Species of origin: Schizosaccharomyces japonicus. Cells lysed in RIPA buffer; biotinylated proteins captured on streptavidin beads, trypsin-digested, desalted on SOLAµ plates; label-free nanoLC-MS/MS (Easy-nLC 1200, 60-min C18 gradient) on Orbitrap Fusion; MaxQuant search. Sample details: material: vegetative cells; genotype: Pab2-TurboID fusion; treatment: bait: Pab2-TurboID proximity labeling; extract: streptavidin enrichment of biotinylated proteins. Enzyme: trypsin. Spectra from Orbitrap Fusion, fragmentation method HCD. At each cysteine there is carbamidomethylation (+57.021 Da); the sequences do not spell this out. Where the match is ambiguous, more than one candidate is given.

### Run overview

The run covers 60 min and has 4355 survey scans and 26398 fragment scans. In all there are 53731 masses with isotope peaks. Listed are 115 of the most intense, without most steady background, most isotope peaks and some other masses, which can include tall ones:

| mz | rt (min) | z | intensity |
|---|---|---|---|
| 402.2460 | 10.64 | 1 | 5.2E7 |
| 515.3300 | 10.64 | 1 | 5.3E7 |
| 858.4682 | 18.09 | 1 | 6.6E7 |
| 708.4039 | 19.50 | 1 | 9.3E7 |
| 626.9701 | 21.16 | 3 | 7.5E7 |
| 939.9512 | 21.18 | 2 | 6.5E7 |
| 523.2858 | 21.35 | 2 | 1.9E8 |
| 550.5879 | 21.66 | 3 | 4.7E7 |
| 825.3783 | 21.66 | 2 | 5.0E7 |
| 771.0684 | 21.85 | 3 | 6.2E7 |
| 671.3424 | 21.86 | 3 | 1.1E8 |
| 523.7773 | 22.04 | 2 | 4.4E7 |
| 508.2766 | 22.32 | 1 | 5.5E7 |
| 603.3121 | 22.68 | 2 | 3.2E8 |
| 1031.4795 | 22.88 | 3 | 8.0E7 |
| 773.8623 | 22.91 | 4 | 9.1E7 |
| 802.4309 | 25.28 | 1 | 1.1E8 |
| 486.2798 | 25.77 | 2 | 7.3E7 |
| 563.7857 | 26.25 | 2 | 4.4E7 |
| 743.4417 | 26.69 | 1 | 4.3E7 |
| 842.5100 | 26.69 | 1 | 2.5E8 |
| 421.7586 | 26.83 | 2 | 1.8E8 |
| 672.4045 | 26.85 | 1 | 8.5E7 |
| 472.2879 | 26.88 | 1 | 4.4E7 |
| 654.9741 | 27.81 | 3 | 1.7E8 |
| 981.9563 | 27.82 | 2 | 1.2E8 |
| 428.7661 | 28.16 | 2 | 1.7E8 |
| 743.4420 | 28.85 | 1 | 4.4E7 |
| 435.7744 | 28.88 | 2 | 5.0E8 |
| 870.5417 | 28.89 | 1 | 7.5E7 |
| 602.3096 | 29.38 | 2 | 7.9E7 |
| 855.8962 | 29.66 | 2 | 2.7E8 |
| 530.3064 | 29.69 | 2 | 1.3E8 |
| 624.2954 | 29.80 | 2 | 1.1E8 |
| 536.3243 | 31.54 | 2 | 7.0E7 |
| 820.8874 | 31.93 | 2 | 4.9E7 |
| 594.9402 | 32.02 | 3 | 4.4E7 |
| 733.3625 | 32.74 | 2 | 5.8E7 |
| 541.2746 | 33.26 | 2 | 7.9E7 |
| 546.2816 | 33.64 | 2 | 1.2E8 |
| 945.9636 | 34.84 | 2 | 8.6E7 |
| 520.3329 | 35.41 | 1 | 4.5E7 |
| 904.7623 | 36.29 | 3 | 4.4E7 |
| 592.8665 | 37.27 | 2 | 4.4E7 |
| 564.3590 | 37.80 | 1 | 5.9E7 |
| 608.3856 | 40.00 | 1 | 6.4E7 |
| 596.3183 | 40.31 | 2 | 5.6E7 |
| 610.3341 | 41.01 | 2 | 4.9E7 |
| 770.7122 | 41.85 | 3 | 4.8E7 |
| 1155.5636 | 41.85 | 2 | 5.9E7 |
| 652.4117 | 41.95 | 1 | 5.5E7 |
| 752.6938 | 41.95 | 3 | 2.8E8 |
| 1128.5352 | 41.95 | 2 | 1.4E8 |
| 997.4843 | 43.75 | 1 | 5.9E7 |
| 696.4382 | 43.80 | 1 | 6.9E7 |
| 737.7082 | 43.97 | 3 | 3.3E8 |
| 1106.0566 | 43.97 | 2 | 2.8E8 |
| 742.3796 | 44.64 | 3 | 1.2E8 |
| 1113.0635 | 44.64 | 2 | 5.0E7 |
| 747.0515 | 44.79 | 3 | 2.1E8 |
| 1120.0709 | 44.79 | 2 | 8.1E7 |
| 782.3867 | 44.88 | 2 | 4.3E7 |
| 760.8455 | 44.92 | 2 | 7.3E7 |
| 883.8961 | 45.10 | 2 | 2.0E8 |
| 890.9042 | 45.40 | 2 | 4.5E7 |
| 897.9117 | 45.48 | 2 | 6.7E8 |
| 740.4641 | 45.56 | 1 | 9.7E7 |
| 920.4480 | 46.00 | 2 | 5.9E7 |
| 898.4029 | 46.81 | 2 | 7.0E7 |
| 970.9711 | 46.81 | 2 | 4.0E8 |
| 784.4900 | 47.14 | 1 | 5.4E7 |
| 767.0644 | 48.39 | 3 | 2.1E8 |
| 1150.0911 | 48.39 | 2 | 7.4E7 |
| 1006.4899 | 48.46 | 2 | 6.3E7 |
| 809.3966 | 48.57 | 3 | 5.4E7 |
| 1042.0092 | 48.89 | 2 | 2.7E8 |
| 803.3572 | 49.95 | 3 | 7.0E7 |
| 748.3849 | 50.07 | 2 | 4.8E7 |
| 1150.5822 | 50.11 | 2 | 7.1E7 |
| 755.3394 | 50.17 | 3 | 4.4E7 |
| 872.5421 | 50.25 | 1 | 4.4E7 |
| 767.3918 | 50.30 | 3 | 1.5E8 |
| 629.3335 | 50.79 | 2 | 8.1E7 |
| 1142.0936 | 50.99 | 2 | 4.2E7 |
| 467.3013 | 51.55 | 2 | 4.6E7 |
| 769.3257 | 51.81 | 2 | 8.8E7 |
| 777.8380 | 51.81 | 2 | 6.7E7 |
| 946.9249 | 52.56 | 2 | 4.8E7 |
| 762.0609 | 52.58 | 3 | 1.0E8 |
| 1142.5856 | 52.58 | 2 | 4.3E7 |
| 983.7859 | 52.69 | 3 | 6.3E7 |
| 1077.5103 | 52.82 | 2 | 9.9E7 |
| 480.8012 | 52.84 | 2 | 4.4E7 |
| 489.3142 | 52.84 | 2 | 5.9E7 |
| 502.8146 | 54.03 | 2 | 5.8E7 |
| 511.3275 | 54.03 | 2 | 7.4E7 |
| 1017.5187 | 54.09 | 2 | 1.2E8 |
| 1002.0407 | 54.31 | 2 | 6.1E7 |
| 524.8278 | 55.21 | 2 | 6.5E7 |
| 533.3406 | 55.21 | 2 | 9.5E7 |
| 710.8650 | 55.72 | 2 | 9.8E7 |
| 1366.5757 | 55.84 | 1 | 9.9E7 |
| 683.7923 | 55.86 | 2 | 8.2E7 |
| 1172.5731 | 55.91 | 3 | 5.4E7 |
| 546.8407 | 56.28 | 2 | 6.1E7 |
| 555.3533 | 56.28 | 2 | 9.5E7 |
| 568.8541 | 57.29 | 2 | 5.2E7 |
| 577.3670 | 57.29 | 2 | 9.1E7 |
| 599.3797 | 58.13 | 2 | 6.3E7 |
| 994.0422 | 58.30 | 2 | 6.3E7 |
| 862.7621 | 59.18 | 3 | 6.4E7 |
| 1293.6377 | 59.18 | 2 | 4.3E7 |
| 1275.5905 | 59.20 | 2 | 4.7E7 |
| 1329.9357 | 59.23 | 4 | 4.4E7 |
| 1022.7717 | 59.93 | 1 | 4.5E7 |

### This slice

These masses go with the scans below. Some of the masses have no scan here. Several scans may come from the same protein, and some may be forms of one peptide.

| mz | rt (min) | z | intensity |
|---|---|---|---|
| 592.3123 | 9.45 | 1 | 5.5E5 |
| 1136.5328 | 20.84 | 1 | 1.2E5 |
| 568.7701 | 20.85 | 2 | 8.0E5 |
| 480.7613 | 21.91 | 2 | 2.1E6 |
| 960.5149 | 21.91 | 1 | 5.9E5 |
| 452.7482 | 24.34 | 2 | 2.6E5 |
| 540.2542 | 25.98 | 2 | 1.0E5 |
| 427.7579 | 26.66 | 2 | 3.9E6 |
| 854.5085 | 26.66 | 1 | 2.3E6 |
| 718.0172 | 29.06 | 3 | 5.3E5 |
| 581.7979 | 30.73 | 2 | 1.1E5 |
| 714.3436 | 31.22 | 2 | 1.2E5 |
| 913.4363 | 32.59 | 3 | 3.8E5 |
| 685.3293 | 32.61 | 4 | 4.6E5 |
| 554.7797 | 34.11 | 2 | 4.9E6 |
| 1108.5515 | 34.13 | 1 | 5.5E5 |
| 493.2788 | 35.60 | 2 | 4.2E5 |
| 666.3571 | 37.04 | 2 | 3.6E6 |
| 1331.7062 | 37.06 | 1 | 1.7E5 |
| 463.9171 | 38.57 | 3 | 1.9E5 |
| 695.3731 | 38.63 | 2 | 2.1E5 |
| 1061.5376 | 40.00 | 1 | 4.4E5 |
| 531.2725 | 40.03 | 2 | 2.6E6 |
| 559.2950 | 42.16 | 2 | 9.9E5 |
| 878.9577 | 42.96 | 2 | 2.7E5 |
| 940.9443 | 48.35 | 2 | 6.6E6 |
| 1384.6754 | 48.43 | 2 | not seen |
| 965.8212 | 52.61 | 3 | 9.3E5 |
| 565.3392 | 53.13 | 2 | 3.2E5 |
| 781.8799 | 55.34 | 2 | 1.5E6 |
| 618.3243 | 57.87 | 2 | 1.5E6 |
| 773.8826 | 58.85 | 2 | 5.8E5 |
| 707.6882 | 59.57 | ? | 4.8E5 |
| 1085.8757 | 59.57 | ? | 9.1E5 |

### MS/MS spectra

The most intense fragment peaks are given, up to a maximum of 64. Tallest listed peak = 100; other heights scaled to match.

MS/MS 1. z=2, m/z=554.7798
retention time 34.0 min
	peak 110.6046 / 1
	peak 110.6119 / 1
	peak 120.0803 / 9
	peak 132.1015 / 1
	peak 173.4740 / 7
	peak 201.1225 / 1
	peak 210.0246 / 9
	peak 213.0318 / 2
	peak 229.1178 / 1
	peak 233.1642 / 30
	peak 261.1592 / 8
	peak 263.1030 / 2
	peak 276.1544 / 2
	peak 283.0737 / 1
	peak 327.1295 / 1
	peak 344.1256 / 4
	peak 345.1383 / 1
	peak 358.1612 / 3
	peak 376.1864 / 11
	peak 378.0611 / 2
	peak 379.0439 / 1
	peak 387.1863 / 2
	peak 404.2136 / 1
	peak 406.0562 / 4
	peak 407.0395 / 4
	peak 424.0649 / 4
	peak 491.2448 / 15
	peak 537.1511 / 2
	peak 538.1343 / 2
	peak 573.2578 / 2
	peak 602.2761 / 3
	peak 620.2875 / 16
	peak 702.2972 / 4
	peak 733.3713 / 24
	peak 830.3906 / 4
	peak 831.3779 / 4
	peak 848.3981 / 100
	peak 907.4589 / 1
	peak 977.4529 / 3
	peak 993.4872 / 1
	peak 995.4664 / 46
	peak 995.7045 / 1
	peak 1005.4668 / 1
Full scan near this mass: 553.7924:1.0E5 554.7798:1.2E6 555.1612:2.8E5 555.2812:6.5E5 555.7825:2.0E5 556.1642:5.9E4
Labelled peaks: 276.1544 y2+, 404.2136 y3+, 491.2448 y4+, 620.2875 y5+, 733.3713 y6+, 848.3981 y7+, 995.4664 y8+, 261.1592 b2+, 376.1864 b3+, 387.1863 y3-NH3+, 602.2761 y5-H2O+, 830.3906 y7-H2O+, 831.3779 y7-NH3+, 977.4529 y8-H2O+, 233.1642 a2+, 201.1225 internal DL-CO, 229.1178 internal DL, 263.1030 internal FD, 327.1295 internal ESQ-H2O, 345.1383 internal ESQ, 358.1612 internal DLE, 120.0803 Imm-F
Best candidate: IFDLESQEK (confidence 0.99)

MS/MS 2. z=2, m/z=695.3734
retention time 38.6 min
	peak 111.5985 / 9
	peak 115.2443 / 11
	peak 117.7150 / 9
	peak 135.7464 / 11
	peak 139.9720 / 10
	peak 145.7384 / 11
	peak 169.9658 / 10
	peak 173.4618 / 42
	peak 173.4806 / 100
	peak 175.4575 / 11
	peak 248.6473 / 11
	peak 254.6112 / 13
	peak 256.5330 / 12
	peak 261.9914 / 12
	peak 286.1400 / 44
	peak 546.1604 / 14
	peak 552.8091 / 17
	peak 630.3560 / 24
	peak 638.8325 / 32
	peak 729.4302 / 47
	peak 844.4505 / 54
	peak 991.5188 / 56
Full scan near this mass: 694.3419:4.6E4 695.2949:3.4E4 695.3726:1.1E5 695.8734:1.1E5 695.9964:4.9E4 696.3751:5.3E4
Labelled peaks: 630.3560 y5+, 729.4302 y6+, 844.4505 y7+, 991.5188 y8+, 552.8091 y9++, 638.8325 y11++, 286.1400 b3+
Best candidate: IGDLFDVRPTEK (confidence 0.99)

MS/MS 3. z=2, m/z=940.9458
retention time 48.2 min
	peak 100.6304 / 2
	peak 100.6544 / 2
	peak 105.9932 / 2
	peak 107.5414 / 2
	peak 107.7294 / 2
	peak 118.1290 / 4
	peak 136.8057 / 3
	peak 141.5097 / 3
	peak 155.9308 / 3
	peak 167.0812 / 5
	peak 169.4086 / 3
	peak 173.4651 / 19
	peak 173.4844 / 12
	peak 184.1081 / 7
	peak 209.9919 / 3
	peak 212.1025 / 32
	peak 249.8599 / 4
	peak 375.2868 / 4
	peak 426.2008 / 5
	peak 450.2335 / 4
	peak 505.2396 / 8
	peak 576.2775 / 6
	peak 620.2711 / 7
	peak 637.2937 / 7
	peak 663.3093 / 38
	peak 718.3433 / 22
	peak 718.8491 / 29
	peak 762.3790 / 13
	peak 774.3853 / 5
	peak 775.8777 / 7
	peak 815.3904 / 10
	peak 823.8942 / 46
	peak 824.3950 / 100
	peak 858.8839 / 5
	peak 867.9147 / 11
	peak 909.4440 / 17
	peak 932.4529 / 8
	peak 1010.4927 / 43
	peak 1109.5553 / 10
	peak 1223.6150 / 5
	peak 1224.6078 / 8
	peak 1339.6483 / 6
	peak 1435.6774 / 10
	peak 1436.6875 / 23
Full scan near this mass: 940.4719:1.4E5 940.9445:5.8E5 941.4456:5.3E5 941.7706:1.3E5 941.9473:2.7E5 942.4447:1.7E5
Labelled peaks: 505.2396 y4+, 576.2775 y5+, 663.3093 y6+, 762.3790 y7+, 909.4440 y8+, 1010.4927 y9+, 1109.5553 y10+, 1223.6150 y11+, 1435.6774 y13+, 718.3433 y13++, 823.8942 y15++, 184.1081 internal PN-CO, 212.1025 internal PN, 426.2008 internal PDNV, 637.2937 internal PNPDNV, 718.8491 y13++ isotope
Best candidate: FSPNPDNVTFVSAGWDK (confidence 0.99)

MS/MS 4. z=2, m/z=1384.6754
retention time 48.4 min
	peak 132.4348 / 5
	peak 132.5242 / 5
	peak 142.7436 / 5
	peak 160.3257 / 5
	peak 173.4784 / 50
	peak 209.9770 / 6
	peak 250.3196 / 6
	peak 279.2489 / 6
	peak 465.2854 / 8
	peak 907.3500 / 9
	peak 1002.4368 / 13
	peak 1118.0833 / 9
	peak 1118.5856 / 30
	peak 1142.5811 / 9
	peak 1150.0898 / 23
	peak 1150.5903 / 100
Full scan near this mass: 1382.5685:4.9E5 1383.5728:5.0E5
Labelled peaks: nothing assigned
Best candidate: none found

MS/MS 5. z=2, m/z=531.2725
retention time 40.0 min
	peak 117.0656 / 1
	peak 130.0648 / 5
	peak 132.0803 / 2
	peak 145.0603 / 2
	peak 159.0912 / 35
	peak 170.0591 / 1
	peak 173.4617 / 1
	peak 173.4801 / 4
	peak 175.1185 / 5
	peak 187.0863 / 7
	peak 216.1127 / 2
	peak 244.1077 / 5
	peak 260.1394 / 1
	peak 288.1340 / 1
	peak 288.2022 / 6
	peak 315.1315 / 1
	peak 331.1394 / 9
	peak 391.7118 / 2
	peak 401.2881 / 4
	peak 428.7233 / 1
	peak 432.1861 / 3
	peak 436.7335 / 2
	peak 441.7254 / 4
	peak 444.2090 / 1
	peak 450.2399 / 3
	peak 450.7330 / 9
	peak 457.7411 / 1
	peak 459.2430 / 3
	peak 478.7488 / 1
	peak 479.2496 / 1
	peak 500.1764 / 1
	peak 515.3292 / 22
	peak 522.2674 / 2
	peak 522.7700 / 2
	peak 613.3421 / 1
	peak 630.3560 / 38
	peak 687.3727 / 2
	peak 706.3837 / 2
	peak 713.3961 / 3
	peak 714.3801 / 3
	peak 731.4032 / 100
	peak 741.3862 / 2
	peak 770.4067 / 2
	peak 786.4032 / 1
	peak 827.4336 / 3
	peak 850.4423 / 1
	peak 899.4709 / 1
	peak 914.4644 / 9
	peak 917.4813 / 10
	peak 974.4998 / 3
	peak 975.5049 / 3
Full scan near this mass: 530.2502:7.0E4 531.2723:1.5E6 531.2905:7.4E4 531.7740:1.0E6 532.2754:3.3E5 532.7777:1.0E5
Labelled peaks: 175.1185 y1+, 288.2022 y2+, 401.2881 y3+, 515.3292 y4+, 630.3560 y5+, 731.4032 y6+, 917.4813 y7+, 459.2430 y7++, 974.4998 y8+, 145.0603 b2+, 331.1394 b3+, 432.1861 b4+, 713.3961 y6-H2O+, 714.3801 y6-NH3+, 899.4709 y7-H2O+, 450.2399 y7-H2O++, 450.7330 y7-NH3++, 478.7488 y8-H2O++, 117.0656 a2+, 522.2674 prec-H2O++, 216.1127 internal GW-CO, 244.1077 internal GW, 260.1394 internal WT-CO, 288.1340 internal WT, 444.2090 internal TDNL, 159.0912 Imm-W, 479.2496 y8-H2O++ isotope, 522.7700 prec-H2O++ isotope, 975.5049 y8+ isotope
Best candidate: SGWTDNLIR (confidence 0.99)

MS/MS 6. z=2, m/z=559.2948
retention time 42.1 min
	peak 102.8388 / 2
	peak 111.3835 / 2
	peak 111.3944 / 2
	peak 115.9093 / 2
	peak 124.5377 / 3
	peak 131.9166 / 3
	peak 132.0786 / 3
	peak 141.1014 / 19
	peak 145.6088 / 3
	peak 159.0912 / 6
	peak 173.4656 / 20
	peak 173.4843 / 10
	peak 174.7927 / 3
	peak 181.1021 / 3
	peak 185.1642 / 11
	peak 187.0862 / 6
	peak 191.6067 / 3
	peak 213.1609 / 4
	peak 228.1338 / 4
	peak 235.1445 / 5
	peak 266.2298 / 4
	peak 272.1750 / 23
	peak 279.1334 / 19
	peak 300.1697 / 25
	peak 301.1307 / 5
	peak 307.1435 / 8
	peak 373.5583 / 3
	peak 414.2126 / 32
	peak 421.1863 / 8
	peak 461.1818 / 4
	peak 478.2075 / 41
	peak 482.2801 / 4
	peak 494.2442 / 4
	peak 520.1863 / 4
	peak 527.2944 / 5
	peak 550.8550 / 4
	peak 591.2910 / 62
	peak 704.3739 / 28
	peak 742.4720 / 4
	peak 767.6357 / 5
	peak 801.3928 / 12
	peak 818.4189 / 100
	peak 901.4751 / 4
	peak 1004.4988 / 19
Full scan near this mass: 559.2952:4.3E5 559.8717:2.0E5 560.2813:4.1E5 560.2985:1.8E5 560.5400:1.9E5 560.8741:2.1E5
Labelled peaks: 307.1435 y2+, 421.1863 y3+, 478.2075 y4+, 591.2910 y5+, 704.3739 y6+, 818.4189 y7+, 1004.4988 y8+, 300.1697 b2+, 414.2126 b3+, 527.2944 b4+, 461.1818 y4-NH3+, 801.3928 y7-NH3+, 494.2442 y8-NH3++, 272.1750 a2+, 228.1338 internal NI, 301.1307 internal WN, 159.0912 Imm-W
Best candidate: IWNIIGNCK (confidence 0.99)

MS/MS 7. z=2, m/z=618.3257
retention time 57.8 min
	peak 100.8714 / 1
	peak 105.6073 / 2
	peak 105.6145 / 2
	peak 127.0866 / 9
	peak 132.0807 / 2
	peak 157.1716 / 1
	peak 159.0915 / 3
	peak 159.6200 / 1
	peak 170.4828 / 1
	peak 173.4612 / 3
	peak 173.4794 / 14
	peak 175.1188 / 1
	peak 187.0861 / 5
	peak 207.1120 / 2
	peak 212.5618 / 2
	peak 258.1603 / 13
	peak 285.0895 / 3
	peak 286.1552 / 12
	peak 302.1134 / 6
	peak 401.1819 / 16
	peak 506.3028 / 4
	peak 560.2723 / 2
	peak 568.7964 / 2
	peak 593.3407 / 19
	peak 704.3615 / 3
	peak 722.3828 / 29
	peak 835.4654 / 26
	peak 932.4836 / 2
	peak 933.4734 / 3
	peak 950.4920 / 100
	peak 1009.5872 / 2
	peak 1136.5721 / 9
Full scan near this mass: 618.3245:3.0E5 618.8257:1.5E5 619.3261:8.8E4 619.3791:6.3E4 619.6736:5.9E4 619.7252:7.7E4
Labelled peaks: 175.1188 y1+, 506.3028 y4+, 593.3407 y5+, 722.3828 y6+, 835.4654 y7+, 950.4920 y8+, 1136.5721 y9+, 286.1552 b2+, 401.1819 b3+, 932.4836 y8-H2O+, 933.4734 y8-NH3+, 560.2723 y9-NH3++, 258.1603 a2+, 302.1134 internal WD, 159.0915 Imm-W
Best candidate: VWDLESFALR (confidence 0.99)

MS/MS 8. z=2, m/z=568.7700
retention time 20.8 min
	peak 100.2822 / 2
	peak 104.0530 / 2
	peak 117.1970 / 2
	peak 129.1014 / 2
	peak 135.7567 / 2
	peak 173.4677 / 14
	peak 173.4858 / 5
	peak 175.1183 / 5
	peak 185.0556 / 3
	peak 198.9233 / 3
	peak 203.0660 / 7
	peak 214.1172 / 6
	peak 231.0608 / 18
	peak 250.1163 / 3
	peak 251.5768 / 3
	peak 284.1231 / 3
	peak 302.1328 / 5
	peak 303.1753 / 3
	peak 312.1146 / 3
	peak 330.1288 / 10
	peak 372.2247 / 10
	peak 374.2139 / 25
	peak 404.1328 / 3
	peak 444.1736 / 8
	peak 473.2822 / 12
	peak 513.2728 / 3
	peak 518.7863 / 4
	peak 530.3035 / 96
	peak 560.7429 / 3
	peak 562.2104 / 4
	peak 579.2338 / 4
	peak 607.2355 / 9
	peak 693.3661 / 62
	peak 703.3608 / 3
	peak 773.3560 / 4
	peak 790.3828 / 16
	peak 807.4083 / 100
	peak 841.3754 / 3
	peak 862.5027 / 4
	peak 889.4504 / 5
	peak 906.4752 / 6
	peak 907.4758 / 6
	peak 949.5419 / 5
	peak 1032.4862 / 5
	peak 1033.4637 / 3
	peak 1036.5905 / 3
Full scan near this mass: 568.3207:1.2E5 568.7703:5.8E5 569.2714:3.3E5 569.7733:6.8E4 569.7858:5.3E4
Labelled peaks: 175.1183 y1+, 303.1753 y2+, 374.2139 y3+, 473.2822 y4+, 530.3035 y5+, 693.3661 y6+, 807.4083 y7+, 906.4752 y8+, 231.0608 b2+, 330.1288 b3+, 444.1736 b4+, 607.2355 b5+, 513.2728 y5-NH3+, 790.3828 y7-NH3+, 889.4504 y8-NH3+, 312.1146 b3-H2O+, 203.0660 a2+, 302.1328 a3+, 214.1172 internal VN, 907.4758 y8+ isotope
Best candidate: DDVNYGVAQR (confidence 0.99)

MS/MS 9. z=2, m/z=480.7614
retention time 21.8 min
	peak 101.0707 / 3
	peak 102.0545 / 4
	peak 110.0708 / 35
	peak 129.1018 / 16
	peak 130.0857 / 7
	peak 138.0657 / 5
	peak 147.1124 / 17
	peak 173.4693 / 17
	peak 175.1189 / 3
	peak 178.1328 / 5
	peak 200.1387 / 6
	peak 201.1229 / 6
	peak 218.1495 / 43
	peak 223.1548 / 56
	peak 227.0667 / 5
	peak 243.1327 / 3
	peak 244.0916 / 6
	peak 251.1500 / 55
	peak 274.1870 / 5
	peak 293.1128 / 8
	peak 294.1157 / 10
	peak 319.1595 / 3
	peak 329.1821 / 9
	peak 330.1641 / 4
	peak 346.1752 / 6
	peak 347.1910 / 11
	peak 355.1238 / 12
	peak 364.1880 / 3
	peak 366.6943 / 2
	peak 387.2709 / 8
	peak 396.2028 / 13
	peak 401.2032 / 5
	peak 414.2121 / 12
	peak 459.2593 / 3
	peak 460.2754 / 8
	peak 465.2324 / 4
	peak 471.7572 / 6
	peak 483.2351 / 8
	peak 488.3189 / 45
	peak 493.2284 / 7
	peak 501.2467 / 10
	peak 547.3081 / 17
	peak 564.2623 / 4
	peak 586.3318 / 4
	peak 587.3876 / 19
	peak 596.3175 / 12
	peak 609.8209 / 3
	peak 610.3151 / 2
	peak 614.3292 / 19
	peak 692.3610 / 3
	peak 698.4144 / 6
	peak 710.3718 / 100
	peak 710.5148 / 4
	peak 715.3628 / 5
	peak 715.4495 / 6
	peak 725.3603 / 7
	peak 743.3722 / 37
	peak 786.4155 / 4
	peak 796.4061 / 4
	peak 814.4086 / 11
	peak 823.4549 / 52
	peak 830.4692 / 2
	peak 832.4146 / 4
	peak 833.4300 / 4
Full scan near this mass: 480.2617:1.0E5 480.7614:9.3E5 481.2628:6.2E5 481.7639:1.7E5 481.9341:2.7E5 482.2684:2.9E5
Labelled peaks: 147.1124 y1+, 218.1495 y2+, 347.1910 y3+, 460.2754 y4+, 547.3081 y5+, 710.3718 y6+, 823.4549 y7+, 251.1500 b2+, 414.2121 b3+, 501.2467 b4+, 614.3292 b5+, 743.3722 b6+, 814.4086 b7+, 129.1018 y1-H2O+, 130.0857 y1-NH3+, 200.1387 y2-H2O+, 201.1229 y2-NH3+, 329.1821 y3-H2O+, 330.1641 y3-NH3+, 692.3610 y6-H2O+, 396.2028 b3-H2O+, 483.2351 b4-H2O+, 596.3175 b5-H2O+, 725.3603 b6-H2O+, 223.1548 a2+, 586.3318 a5+, 786.4155 a7+, 471.7572 prec-H2O++, 243.1327 internal LE, 346.1752 internal LYS-H2O, 364.1880 internal LYS, 401.2032 internal SLEA, 493.2284 internal YSLE, 102.0545 Imm-E, 110.0708 Imm-H
Best candidate: HLYSLEAK (confidence 0.99)
Probable second peptide in the scan: EDQVTIVR [z=2] - 175.1189 y1+, 274.1870 y2+, 387.2709 y3+, 488.3189 y4+, 587.3876 y5+, 715.4495 y6+, 830.4692 y7+

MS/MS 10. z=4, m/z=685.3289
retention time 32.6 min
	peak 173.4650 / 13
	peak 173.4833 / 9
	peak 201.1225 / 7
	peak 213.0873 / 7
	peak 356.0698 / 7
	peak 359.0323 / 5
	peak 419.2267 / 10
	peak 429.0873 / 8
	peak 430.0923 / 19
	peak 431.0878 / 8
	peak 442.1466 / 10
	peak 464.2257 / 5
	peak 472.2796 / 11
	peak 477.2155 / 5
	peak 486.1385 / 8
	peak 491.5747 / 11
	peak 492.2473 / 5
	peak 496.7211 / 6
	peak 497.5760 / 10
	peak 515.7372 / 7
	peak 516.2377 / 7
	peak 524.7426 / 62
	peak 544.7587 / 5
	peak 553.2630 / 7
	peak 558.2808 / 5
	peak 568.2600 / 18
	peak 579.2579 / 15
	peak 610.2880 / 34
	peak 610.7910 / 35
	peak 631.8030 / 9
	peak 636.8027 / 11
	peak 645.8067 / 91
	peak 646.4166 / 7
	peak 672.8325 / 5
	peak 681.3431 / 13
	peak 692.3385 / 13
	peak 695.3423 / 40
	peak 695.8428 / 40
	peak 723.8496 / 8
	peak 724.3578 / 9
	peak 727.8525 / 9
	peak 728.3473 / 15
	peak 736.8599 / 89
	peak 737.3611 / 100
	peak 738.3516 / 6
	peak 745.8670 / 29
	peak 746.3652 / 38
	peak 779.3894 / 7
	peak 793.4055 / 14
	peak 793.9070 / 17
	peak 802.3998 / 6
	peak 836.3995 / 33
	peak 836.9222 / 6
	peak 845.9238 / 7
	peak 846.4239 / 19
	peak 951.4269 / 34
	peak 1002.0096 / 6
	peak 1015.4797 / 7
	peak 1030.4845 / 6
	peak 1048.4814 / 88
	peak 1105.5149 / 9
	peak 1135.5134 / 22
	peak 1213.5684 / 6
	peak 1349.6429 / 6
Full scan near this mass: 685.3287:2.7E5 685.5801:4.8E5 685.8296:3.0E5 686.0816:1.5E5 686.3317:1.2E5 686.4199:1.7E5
Labelled peaks: 419.2267 y5+, 579.2579 y6+, 692.3385 y7+, 836.3995 y9+, 951.4269 y10+, 1048.4814 y11+, 524.7426 y11++, 1135.5134 y12+, 568.2600 y12++, 1349.6429 y14+, 477.2155 b4+, 496.7211 b9++, 1105.5149 b10+, 553.2630 b10++, 610.2880 b11++, 645.8067 b12++, 695.3423 b13++, 745.8670 b14++, 497.5760 b14+++, 802.3998 b15++, 845.9238 b16++, 515.7372 y11-H2O++, 516.2377 b5-H2O+, 636.8027 b12-H2O++, 736.8599 b14-H2O++, 737.3611 b14-NH3++, 793.4055 b15-H2O++, 836.9222 b16-H2O++, 1015.4797 b20-NH3++, 201.1225 internal VT, 213.0873 internal PD, 610.7910 b11++ isotope, 695.8428 b13++ isotope, 746.3652 b14++ isotope, 793.9070 b15-H2O++ isotope
Best candidate: TTHHGHTGYINAVTISPDGSLCASGGK (confidence 0.99)

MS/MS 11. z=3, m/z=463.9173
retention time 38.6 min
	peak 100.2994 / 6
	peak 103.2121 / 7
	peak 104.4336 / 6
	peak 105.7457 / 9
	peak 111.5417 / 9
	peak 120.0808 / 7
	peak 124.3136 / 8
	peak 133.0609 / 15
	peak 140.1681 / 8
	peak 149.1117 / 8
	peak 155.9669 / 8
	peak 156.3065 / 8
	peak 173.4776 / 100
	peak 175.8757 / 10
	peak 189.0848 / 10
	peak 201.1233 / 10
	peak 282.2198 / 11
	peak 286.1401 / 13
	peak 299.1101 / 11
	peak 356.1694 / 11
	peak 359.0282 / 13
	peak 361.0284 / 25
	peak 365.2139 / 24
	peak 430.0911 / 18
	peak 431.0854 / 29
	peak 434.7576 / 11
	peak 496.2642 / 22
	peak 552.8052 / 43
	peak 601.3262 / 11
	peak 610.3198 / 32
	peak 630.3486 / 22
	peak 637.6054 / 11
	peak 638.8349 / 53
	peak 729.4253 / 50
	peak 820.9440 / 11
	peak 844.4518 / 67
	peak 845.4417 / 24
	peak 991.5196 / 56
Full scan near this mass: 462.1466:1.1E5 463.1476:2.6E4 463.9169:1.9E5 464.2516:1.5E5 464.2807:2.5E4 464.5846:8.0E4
The same neutral mass as scan 2, in a different charge state and at about the same time. Shared peaks include that scan's b3+, y6+, y7+, y8+, y9++ and y11++.
Labelled peaks: 729.4253 y6+, 365.2139 y6++, 844.4518 y7+, 991.5196 y8+, 496.2642 y8++, 552.8052 y9++, 610.3198 y10++, 638.8349 y11++, 286.1401 b3+, 120.0808 Imm-F
Best candidate: IGDLFDVRPTEK (confidence 0.99)

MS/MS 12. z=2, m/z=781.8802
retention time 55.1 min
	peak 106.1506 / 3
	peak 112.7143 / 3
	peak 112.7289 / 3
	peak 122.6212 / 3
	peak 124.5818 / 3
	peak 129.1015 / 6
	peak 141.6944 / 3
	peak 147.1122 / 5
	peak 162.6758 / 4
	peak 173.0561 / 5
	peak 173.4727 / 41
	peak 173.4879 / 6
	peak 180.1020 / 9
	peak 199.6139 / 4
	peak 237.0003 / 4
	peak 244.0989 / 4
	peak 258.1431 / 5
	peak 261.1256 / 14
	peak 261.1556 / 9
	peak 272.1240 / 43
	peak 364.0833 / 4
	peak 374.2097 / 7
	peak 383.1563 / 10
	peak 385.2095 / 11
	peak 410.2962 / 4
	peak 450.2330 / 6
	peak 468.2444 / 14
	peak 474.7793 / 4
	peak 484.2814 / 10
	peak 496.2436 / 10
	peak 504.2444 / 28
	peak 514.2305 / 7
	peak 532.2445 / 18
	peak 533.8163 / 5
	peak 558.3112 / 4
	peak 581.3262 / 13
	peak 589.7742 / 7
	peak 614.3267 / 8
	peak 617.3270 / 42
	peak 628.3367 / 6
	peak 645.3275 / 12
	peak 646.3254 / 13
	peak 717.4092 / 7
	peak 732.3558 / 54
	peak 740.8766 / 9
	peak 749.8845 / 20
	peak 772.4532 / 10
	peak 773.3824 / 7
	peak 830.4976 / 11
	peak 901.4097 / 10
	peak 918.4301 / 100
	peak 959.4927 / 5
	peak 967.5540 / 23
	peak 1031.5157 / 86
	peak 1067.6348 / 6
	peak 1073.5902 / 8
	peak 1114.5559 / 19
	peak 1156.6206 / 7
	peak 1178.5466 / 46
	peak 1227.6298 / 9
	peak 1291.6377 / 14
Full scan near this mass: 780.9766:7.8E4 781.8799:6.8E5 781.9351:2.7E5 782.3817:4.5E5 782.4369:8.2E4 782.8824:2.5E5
Labelled peaks: 147.1122 y1+, 261.1556 y2+, 504.2444 y4+, 617.3270 y5+, 732.3558 y6+, 918.4301 y7+, 1031.5157 y8+, 1178.5466 y9+, 589.7742 y9++, 1291.6377 y10+, 646.3254 y10++, 173.0561 b2+, 272.1240 b3+, 385.2095 b4+, 532.2445 b5+, 645.3275 b6+, 129.1015 y1-H2O+, 901.4097 y7-NH3+, 1114.5559 y9-CH4SO+, 1227.6298 y10-CH4SO+, 614.3267 y10-CH4SO++, 468.2444 b5-CH4SO+, 514.2305 b5-H2O+, 581.3262 b6-CH4SO+, 749.8845 prec-CH4SO++, 261.1256 internal LM(ox), 374.2097 internal LM(ox)L
Best candidate: DGVLM(ox)LWDLNENK (confidence 0.99)

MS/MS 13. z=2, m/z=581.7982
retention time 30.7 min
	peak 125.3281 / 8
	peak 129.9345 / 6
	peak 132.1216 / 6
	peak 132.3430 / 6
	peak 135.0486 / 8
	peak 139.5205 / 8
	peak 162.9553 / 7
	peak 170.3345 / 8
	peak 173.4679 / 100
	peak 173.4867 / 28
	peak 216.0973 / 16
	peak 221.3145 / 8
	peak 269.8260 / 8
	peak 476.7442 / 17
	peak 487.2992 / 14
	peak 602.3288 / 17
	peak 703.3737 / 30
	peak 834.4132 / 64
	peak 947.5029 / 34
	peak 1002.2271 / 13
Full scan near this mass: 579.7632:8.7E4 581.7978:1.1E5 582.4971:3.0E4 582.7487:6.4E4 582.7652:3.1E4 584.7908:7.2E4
Labelled peaks: 487.2992 y4+, 602.3288 y5+, 703.3737 y6+, 834.4132 y7+, 947.5029 y8+, 216.0973 b2+
Best candidate: NTIMTDAQLR (confidence 0.99)

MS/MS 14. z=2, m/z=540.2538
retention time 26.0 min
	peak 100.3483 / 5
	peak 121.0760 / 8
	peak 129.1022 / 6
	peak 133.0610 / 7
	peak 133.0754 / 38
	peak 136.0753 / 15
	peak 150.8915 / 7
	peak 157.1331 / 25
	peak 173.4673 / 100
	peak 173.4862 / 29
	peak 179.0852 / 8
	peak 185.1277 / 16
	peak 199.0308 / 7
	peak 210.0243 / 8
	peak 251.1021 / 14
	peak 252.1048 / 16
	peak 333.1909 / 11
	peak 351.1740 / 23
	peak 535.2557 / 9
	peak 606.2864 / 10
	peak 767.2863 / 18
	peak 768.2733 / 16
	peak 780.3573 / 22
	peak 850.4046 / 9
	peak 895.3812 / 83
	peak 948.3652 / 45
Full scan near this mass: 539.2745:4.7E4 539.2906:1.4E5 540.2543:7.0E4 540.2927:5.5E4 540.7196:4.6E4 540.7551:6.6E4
Labelled peaks: 333.1909 y2+, 535.2557 y4+, 606.2864 y5+, 780.3573 y7+, 895.3812 y8+, 185.1277 b2+, 129.1022 y1-H2O+, 157.1331 a2+
Best candidate: ALDSSASDWK (confidence 0.99)

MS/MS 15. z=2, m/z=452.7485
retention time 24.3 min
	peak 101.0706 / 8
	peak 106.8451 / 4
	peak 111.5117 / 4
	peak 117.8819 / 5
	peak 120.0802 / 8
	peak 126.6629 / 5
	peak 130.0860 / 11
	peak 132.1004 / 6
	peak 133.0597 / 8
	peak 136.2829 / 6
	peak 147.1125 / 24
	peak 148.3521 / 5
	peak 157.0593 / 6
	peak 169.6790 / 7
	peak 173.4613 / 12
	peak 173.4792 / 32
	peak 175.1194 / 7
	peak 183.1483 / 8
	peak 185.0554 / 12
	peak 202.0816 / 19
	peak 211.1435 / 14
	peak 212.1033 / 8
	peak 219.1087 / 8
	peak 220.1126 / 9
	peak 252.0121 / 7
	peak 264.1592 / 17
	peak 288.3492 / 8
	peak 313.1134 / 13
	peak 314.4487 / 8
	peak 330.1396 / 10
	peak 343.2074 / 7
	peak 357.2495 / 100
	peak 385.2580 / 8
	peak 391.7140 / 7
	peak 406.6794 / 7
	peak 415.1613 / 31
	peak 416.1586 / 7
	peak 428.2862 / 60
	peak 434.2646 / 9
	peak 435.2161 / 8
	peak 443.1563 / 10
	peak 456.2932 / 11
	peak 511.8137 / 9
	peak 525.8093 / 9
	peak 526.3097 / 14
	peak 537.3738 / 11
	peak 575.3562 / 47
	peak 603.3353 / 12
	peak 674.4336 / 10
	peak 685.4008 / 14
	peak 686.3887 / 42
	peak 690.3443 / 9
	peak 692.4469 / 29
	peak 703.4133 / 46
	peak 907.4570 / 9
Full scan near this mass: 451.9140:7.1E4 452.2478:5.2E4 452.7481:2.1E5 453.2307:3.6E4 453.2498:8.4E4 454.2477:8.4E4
Labelled peaks: 147.1125 y1+, 357.2495 y3+, 428.2862 y4+, 575.3562 y5+, 703.4133 y6+, 202.0816 b2+, 330.1396 b3+, 130.0860 y1-NH3+, 686.3887 y6-NH3+, 185.0554 b2-NH3+, 313.1134 b3-NH3+, 183.1483 internal PI-CO, 211.1435 internal PI, 101.0706 Imm-Q, 120.0802 Imm-F
Best candidate: SNQFAPIK (confidence 0.99)

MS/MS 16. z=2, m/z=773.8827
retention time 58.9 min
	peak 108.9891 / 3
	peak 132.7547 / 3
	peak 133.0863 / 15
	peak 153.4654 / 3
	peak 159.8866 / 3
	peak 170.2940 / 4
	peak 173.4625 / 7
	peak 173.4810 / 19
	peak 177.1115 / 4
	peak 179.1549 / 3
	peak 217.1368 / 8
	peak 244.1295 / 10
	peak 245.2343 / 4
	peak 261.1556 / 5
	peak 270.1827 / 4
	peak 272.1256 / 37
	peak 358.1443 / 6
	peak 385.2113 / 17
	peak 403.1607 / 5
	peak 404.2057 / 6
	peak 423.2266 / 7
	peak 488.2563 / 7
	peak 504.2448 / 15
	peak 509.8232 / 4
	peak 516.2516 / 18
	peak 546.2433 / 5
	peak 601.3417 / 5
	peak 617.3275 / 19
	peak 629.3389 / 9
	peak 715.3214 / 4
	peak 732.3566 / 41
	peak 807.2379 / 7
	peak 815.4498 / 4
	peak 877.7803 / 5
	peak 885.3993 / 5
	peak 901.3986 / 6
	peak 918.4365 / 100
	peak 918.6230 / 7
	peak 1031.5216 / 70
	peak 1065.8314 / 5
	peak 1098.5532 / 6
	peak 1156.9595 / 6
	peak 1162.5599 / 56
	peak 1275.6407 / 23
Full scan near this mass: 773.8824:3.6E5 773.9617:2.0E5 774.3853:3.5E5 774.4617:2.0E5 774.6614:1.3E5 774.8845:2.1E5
Relative to scan 12, the neutral mass is about 15.99 Da lighter. Recurring here: scan 12's b3+, b4+, y2+, y4+, y5+, y6+, y7+ and y8+. Shifted by that mass: scan 12's b5+ to 516.2516, b6+ to 629.3389, y9+ to 1162.5599, y10+ to 1275.6407.
Labelled peaks: 261.1556 y2+, 504.2448 y4+, 617.3275 y5+, 732.3566 y6+, 918.4365 y7+, 1031.5216 y8+, 1162.5599 y9+, 1275.6407 y10+, 272.1256 b3+, 385.2113 b4+, 516.2516 b5+, 629.3389 b6+, 715.3214 y6-NH3+, 244.1295 a3+, 488.2563 a5+, 601.3417 a6+, 270.1827 internal GVL, 546.2433 internal MLWD
Best candidate: DGVLMLWDLNENK (confidence 0.99)

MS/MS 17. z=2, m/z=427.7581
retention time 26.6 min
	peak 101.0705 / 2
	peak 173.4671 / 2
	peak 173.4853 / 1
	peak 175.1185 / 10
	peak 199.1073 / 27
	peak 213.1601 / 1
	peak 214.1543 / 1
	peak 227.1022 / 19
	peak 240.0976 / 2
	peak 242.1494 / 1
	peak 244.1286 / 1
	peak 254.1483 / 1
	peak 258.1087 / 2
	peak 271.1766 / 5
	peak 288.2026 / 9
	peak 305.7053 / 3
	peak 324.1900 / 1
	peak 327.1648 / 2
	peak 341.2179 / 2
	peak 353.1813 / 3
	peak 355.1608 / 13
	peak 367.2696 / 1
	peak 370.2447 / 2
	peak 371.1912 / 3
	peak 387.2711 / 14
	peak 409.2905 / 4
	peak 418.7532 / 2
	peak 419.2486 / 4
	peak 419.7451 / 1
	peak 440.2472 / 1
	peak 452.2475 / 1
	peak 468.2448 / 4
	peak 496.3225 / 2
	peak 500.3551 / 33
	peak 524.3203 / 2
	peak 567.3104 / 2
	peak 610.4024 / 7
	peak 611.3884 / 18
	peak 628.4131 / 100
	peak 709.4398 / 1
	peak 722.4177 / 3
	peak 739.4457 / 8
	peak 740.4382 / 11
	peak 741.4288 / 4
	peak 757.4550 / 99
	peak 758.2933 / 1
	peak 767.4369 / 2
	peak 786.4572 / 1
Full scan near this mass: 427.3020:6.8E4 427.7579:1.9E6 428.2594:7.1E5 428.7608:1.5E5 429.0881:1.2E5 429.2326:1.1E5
Labelled peaks: 175.1185 y1+, 288.2026 y2+, 387.2711 y3+, 500.3551 y4+, 628.4131 y5+, 757.4550 y6+, 227.1022 b2+, 355.1608 b3+, 468.2448 b4+, 567.3104 b5+, 271.1766 y2-NH3+, 370.2447 y3-NH3+, 611.3884 y5-NH3+, 739.4457 y6-H2O+, 199.1073 a2+, 327.1648 a3+, 440.2472 a4+, 418.7532 prec-H2O++, 419.2486 prec-NH3++, 213.1601 internal LV, 214.1543 internal QL-CO, 240.0976 internal EQ-H2O, 242.1494 internal QL, 258.1087 internal EQ, 341.2179 internal QLV, 353.1813 internal EQL-H2O, 371.1912 internal EQL, 101.0705 Imm-Q
Best candidate: PEQLVLR (confidence 0.99)

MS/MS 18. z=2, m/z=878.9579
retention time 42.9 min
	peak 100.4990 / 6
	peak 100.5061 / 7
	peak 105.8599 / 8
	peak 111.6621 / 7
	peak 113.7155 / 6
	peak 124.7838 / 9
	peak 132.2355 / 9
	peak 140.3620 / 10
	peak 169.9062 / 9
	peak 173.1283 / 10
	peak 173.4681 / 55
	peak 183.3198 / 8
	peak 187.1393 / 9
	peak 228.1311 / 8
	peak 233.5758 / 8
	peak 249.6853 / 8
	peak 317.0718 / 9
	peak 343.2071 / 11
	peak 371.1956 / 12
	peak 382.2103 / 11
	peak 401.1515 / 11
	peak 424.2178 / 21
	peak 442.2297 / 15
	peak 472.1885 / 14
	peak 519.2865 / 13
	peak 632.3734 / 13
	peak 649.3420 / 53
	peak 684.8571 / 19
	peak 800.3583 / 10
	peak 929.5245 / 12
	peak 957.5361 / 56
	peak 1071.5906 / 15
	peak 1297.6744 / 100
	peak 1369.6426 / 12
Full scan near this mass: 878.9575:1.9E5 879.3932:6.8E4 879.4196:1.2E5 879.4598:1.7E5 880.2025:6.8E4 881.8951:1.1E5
Labelled peaks: 519.2865 y5+, 632.3734 y6+, 957.5361 y9+, 1071.5906 y10+, 1297.6744 y12+, 649.3420 y12++, 684.8571 y13++, 371.1956 b4-H2O+, 442.2297 b5-H2O+, 173.1283 a2+
Best candidate: SLSTAPENPDILLSGSR (confidence 0.90)

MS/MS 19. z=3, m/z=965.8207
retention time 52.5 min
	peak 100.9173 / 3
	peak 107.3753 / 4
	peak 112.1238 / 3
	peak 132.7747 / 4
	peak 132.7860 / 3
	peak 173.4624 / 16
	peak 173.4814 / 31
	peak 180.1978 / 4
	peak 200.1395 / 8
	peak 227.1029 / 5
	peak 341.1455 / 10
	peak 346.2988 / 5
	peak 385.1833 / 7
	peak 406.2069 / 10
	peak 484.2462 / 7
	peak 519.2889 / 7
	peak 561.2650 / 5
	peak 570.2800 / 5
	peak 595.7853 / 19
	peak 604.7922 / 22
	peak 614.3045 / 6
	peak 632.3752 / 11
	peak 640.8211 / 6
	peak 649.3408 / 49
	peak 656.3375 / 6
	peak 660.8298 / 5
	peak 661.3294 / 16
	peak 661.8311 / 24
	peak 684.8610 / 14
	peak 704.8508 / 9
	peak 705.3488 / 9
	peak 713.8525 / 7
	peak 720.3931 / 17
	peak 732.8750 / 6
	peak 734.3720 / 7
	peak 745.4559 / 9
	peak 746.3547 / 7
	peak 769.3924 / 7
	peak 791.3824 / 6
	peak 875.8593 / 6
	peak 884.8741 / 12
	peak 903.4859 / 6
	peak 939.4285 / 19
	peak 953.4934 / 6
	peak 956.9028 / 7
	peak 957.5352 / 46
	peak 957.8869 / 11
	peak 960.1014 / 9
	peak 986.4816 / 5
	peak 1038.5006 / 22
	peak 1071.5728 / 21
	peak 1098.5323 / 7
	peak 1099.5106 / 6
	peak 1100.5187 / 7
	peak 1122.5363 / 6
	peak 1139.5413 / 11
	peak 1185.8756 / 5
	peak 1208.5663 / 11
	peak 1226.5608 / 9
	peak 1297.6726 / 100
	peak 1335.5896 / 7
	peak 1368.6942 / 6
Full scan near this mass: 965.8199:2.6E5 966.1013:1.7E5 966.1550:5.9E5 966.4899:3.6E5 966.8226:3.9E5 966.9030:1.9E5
Against scan 18, this peptide measures about 1138.54 Da heavier. Recurring here: that scan's y5+, y6+, y9+, y10+, y12+, y12++ and y13++.
Labelled peaks: 406.2069 y4+, 519.2889 y5+, 632.3752 y6+, 745.4559 y7+, 957.5352 y9+, 1071.5728 y10+, 1297.6726 y12+, 649.3408 y12++, 1368.6942 y13+, 684.8610 y13++, 939.4285 b9+, 1038.5006 b10+, 1139.5413 b11+, 570.2800 b11++, 1226.5608 b12+, 713.8525 b14++, 640.8211 y12-NH3++, 561.2650 b11-H2O++, 1208.5663 b12-H2O+, 604.7922 b12-H2O++, 661.3294 b13-H2O++, 704.8508 b14-H2O++, 227.1029 internal PE, 341.1455 internal PEN, 661.8311 b13-H2O++ isotope, 705.3488 b14-H2O++ isotope
Best candidate: ATLEGHSGWVTSLSTAPENPDILLSGSR (confidence 0.90)

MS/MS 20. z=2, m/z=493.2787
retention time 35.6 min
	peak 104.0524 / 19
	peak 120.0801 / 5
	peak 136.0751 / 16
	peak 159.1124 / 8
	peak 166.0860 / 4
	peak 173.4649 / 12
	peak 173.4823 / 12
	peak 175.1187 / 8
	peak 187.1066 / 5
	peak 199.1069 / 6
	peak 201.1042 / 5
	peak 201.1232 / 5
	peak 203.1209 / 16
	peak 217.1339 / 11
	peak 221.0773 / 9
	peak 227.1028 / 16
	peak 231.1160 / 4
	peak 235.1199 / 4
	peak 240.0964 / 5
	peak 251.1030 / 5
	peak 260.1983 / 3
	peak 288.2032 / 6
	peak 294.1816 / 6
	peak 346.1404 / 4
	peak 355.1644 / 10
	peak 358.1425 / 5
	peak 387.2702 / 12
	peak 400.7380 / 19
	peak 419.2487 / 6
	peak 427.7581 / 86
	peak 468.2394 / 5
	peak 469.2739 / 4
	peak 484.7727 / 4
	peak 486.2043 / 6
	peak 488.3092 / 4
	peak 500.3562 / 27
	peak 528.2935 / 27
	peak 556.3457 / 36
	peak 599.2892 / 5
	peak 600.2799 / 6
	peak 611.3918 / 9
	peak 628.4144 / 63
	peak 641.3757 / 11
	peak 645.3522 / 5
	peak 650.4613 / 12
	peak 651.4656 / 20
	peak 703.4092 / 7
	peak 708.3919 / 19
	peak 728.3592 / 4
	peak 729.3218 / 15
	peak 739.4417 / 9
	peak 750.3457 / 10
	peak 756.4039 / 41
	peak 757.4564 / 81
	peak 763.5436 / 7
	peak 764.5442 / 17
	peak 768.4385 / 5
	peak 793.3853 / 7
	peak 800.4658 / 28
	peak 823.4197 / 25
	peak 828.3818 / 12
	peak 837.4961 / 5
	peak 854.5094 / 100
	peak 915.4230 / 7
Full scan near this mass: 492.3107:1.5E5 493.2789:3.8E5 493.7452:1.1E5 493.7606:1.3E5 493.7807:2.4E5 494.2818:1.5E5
Against scan 17, this peptide measures about 131.04 Da heavier. Shared peaks include that scan's y1+, y2+, y3+, y4+, y5+ and y6+. Shifted by that mass: scan 17's b2+ to 358.1425 (b3+ here), b3+ to 486.2043 (b4+ here), b4+ to 599.2892 (b5+ here).
Labelled peaks: 175.1187 y1+, 288.2032 y2+, 387.2702 y3+, 500.3562 y4+, 628.4144 y5+, 757.4564 y6+, 854.5094 y7+, 427.7581 y7++, 358.1425 b3+, 486.2043 b4+, 599.2892 b5+, 611.3918 y5-NH3+, 739.4417 y6-H2O+, 419.2487 y7-NH3++, 201.1042 a2+, 199.1069 internal PE-CO, 227.1028 internal PE, 104.0524 Imm-M
Best candidate: MPEQLVLR (confidence 0.99)
Probable second peptide in the scan: MVDIPHFK [z=2] - 231.1160 b2+, 294.1816 y2+, 346.1404 b3+, 528.2935 y4+, 641.3757 y5+, 756.4039 y6+

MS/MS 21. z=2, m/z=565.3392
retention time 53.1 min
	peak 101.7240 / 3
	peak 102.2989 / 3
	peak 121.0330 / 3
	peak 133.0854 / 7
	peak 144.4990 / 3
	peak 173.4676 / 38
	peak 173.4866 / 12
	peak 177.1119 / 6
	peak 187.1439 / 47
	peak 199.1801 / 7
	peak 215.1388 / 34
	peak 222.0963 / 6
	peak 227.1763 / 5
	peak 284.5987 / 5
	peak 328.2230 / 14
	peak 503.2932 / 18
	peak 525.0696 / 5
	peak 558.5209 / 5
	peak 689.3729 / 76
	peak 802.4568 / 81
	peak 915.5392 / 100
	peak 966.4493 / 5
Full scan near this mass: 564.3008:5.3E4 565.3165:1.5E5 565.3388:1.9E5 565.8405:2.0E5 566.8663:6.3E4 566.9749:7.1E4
Labelled peaks: 503.2932 y4+, 689.3729 y5+, 802.4568 y6+, 915.5392 y7+, 215.1388 b2+, 328.2230 b3+, 187.1439 a2+, 199.1801 internal II-CO, 227.1763 internal II
Best candidate: TIILWNLTR (confidence 0.99)

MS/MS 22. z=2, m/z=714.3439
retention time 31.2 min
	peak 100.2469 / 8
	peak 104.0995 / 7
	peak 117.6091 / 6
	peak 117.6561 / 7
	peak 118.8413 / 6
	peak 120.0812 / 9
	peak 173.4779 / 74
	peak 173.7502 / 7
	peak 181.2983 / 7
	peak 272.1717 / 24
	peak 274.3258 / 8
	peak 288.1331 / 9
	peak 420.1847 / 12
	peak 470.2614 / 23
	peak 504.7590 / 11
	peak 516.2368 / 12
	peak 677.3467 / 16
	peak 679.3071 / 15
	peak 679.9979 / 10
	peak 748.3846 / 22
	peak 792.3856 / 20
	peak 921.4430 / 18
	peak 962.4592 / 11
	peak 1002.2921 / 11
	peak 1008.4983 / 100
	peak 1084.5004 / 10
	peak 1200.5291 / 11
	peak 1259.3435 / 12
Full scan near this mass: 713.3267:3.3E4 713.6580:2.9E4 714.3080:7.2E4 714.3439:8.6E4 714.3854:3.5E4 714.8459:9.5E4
Labelled peaks: 677.3467 y6+, 748.3846 y7+, 1008.4983 y9+, 504.7590 y9++, 420.1847 b4+, 288.1331 b3-H2O+, 120.0812 Imm-F
Best candidate: ASFNPYASTQDVK (confidence 0.90)

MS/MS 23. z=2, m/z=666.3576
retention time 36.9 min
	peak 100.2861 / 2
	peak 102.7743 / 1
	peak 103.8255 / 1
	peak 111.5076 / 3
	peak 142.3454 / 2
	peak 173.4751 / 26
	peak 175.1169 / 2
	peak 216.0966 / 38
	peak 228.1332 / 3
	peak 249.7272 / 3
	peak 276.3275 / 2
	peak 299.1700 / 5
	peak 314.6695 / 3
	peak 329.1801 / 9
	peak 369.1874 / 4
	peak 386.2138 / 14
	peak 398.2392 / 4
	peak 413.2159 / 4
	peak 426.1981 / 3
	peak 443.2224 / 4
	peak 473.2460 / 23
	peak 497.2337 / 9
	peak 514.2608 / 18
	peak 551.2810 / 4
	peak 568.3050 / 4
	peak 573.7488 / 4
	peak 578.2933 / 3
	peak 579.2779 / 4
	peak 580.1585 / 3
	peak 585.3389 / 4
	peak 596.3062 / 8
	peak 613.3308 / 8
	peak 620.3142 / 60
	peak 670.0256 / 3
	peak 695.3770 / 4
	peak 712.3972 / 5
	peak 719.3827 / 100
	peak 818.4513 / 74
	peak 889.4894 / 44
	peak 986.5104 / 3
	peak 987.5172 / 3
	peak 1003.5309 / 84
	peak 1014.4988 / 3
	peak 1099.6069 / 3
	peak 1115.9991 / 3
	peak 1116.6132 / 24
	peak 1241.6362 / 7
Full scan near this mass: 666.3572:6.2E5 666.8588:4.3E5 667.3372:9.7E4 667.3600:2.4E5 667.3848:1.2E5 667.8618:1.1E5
Labelled peaks: 175.1169 y1+, 386.2138 y3+, 473.2460 y4+, 620.3142 y5+, 719.3827 y6+, 818.4513 y7+, 889.4894 y8+, 1003.5309 y9+, 1116.6132 y10+, 216.0966 b2+, 329.1801 b3+, 443.2224 b4+, 514.2608 b5+, 613.3308 b6+, 712.3972 b7+, 369.1874 y3-NH3+, 986.5104 y9-NH3+, 426.1981 b4-NH3+, 497.2337 b5-NH3+, 596.3062 b6-NH3+, 695.3770 b7-NH3+, 228.1332 internal NI, 299.1700 internal INA, 398.2392 internal INAV, 413.2159 internal NINA, 987.5172 y9-NH3+ isotope
Best candidate: TNINAVVFSPNR (confidence 0.99)

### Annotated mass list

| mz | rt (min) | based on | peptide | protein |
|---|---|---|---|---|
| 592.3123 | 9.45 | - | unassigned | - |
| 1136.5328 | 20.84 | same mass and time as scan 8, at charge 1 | DDVNYGVAQR | cpc2 |
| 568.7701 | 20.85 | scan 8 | DDVNYGVAQR | cpc2 |
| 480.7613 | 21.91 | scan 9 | HLYSLEAK | cpc2 |
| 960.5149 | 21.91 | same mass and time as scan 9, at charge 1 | HLYSLEAK | cpc2 |
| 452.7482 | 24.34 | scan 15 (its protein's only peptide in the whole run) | SNQFAPIK | Uncharacterized protein (B6K525) (rests on one peptide) |
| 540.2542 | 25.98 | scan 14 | ALDSSASDWK | bfr2 |
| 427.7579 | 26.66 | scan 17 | PEQLVLR | cpc2 |
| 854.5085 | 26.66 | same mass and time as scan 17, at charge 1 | PEQLVLR | cpc2 |
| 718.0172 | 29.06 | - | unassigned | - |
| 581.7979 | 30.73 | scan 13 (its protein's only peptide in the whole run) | NTIMTDAQLR | shg1 (rests on one peptide) |
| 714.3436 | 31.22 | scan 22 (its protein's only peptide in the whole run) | ASFNPYASTQDVK | rrp6 (rests on one peptide) |
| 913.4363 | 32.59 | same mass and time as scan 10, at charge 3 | TTHHGHTGYINAVTISPDGSLCASGGK | cpc2 |
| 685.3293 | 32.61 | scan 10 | TTHHGHTGYINAVTISPDGSLCASGGK | cpc2 |
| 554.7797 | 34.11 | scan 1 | IFDLESQEK | cpc2 |
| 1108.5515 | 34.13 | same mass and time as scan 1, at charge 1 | IFDLESQEK | cpc2 |
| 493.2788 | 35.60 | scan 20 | MPEQLVLR | cpc2 |
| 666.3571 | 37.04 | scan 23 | TNINAVVFSPNR | cpc2 |
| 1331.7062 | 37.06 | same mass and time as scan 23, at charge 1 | TNINAVVFSPNR | cpc2 |
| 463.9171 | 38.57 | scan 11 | IGDLFDVRPTEK | bfr2 |
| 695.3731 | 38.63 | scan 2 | IGDLFDVRPTEK | bfr2 |
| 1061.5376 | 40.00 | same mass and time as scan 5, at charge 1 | SGWTDNLIR | cpc2 |
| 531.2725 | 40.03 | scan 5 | SGWTDNLIR | cpc2 |
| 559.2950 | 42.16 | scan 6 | IWNIIGNCK | cpc2 |
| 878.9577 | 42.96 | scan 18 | SLSTAPENPDILLSGSR | cpc2 |
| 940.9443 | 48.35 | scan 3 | FSPNPDNVTFVSAGWDK | cpc2 |
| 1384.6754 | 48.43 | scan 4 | unassigned | - |
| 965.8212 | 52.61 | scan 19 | ATLEGHSGWVTSLSTAPENPDILLSGSR | cpc2 |
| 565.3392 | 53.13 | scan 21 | TIILWNLTR | cpc2 |
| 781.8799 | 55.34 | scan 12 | DGVLM(ox)LWDLNENK | cpc2 |
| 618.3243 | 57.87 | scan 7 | VWDLESFALR | cpc2 |
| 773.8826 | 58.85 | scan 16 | DGVLMLWDLNENK | cpc2 |
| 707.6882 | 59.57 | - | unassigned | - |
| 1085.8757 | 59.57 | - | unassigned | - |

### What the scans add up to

- Scans 1, 3, 5, 6, 7, 8, 9, 10, 12, 16, 17, 18, 19, 20, 21 and 23: 15 peptides of RACK1 Cpc2 (cpc2, B6K8C2). These scans cover residues 1-36, 39-57, 131-139, 156-172, 176-245, 258-266 and 300-308 of its 314 residues.
- Scans 2, 11 and 14: 2 peptides of Protein BFR2 (bfr2, B6JYE3). These scans cover residues 11-22 and 267-276 of its 462 residues.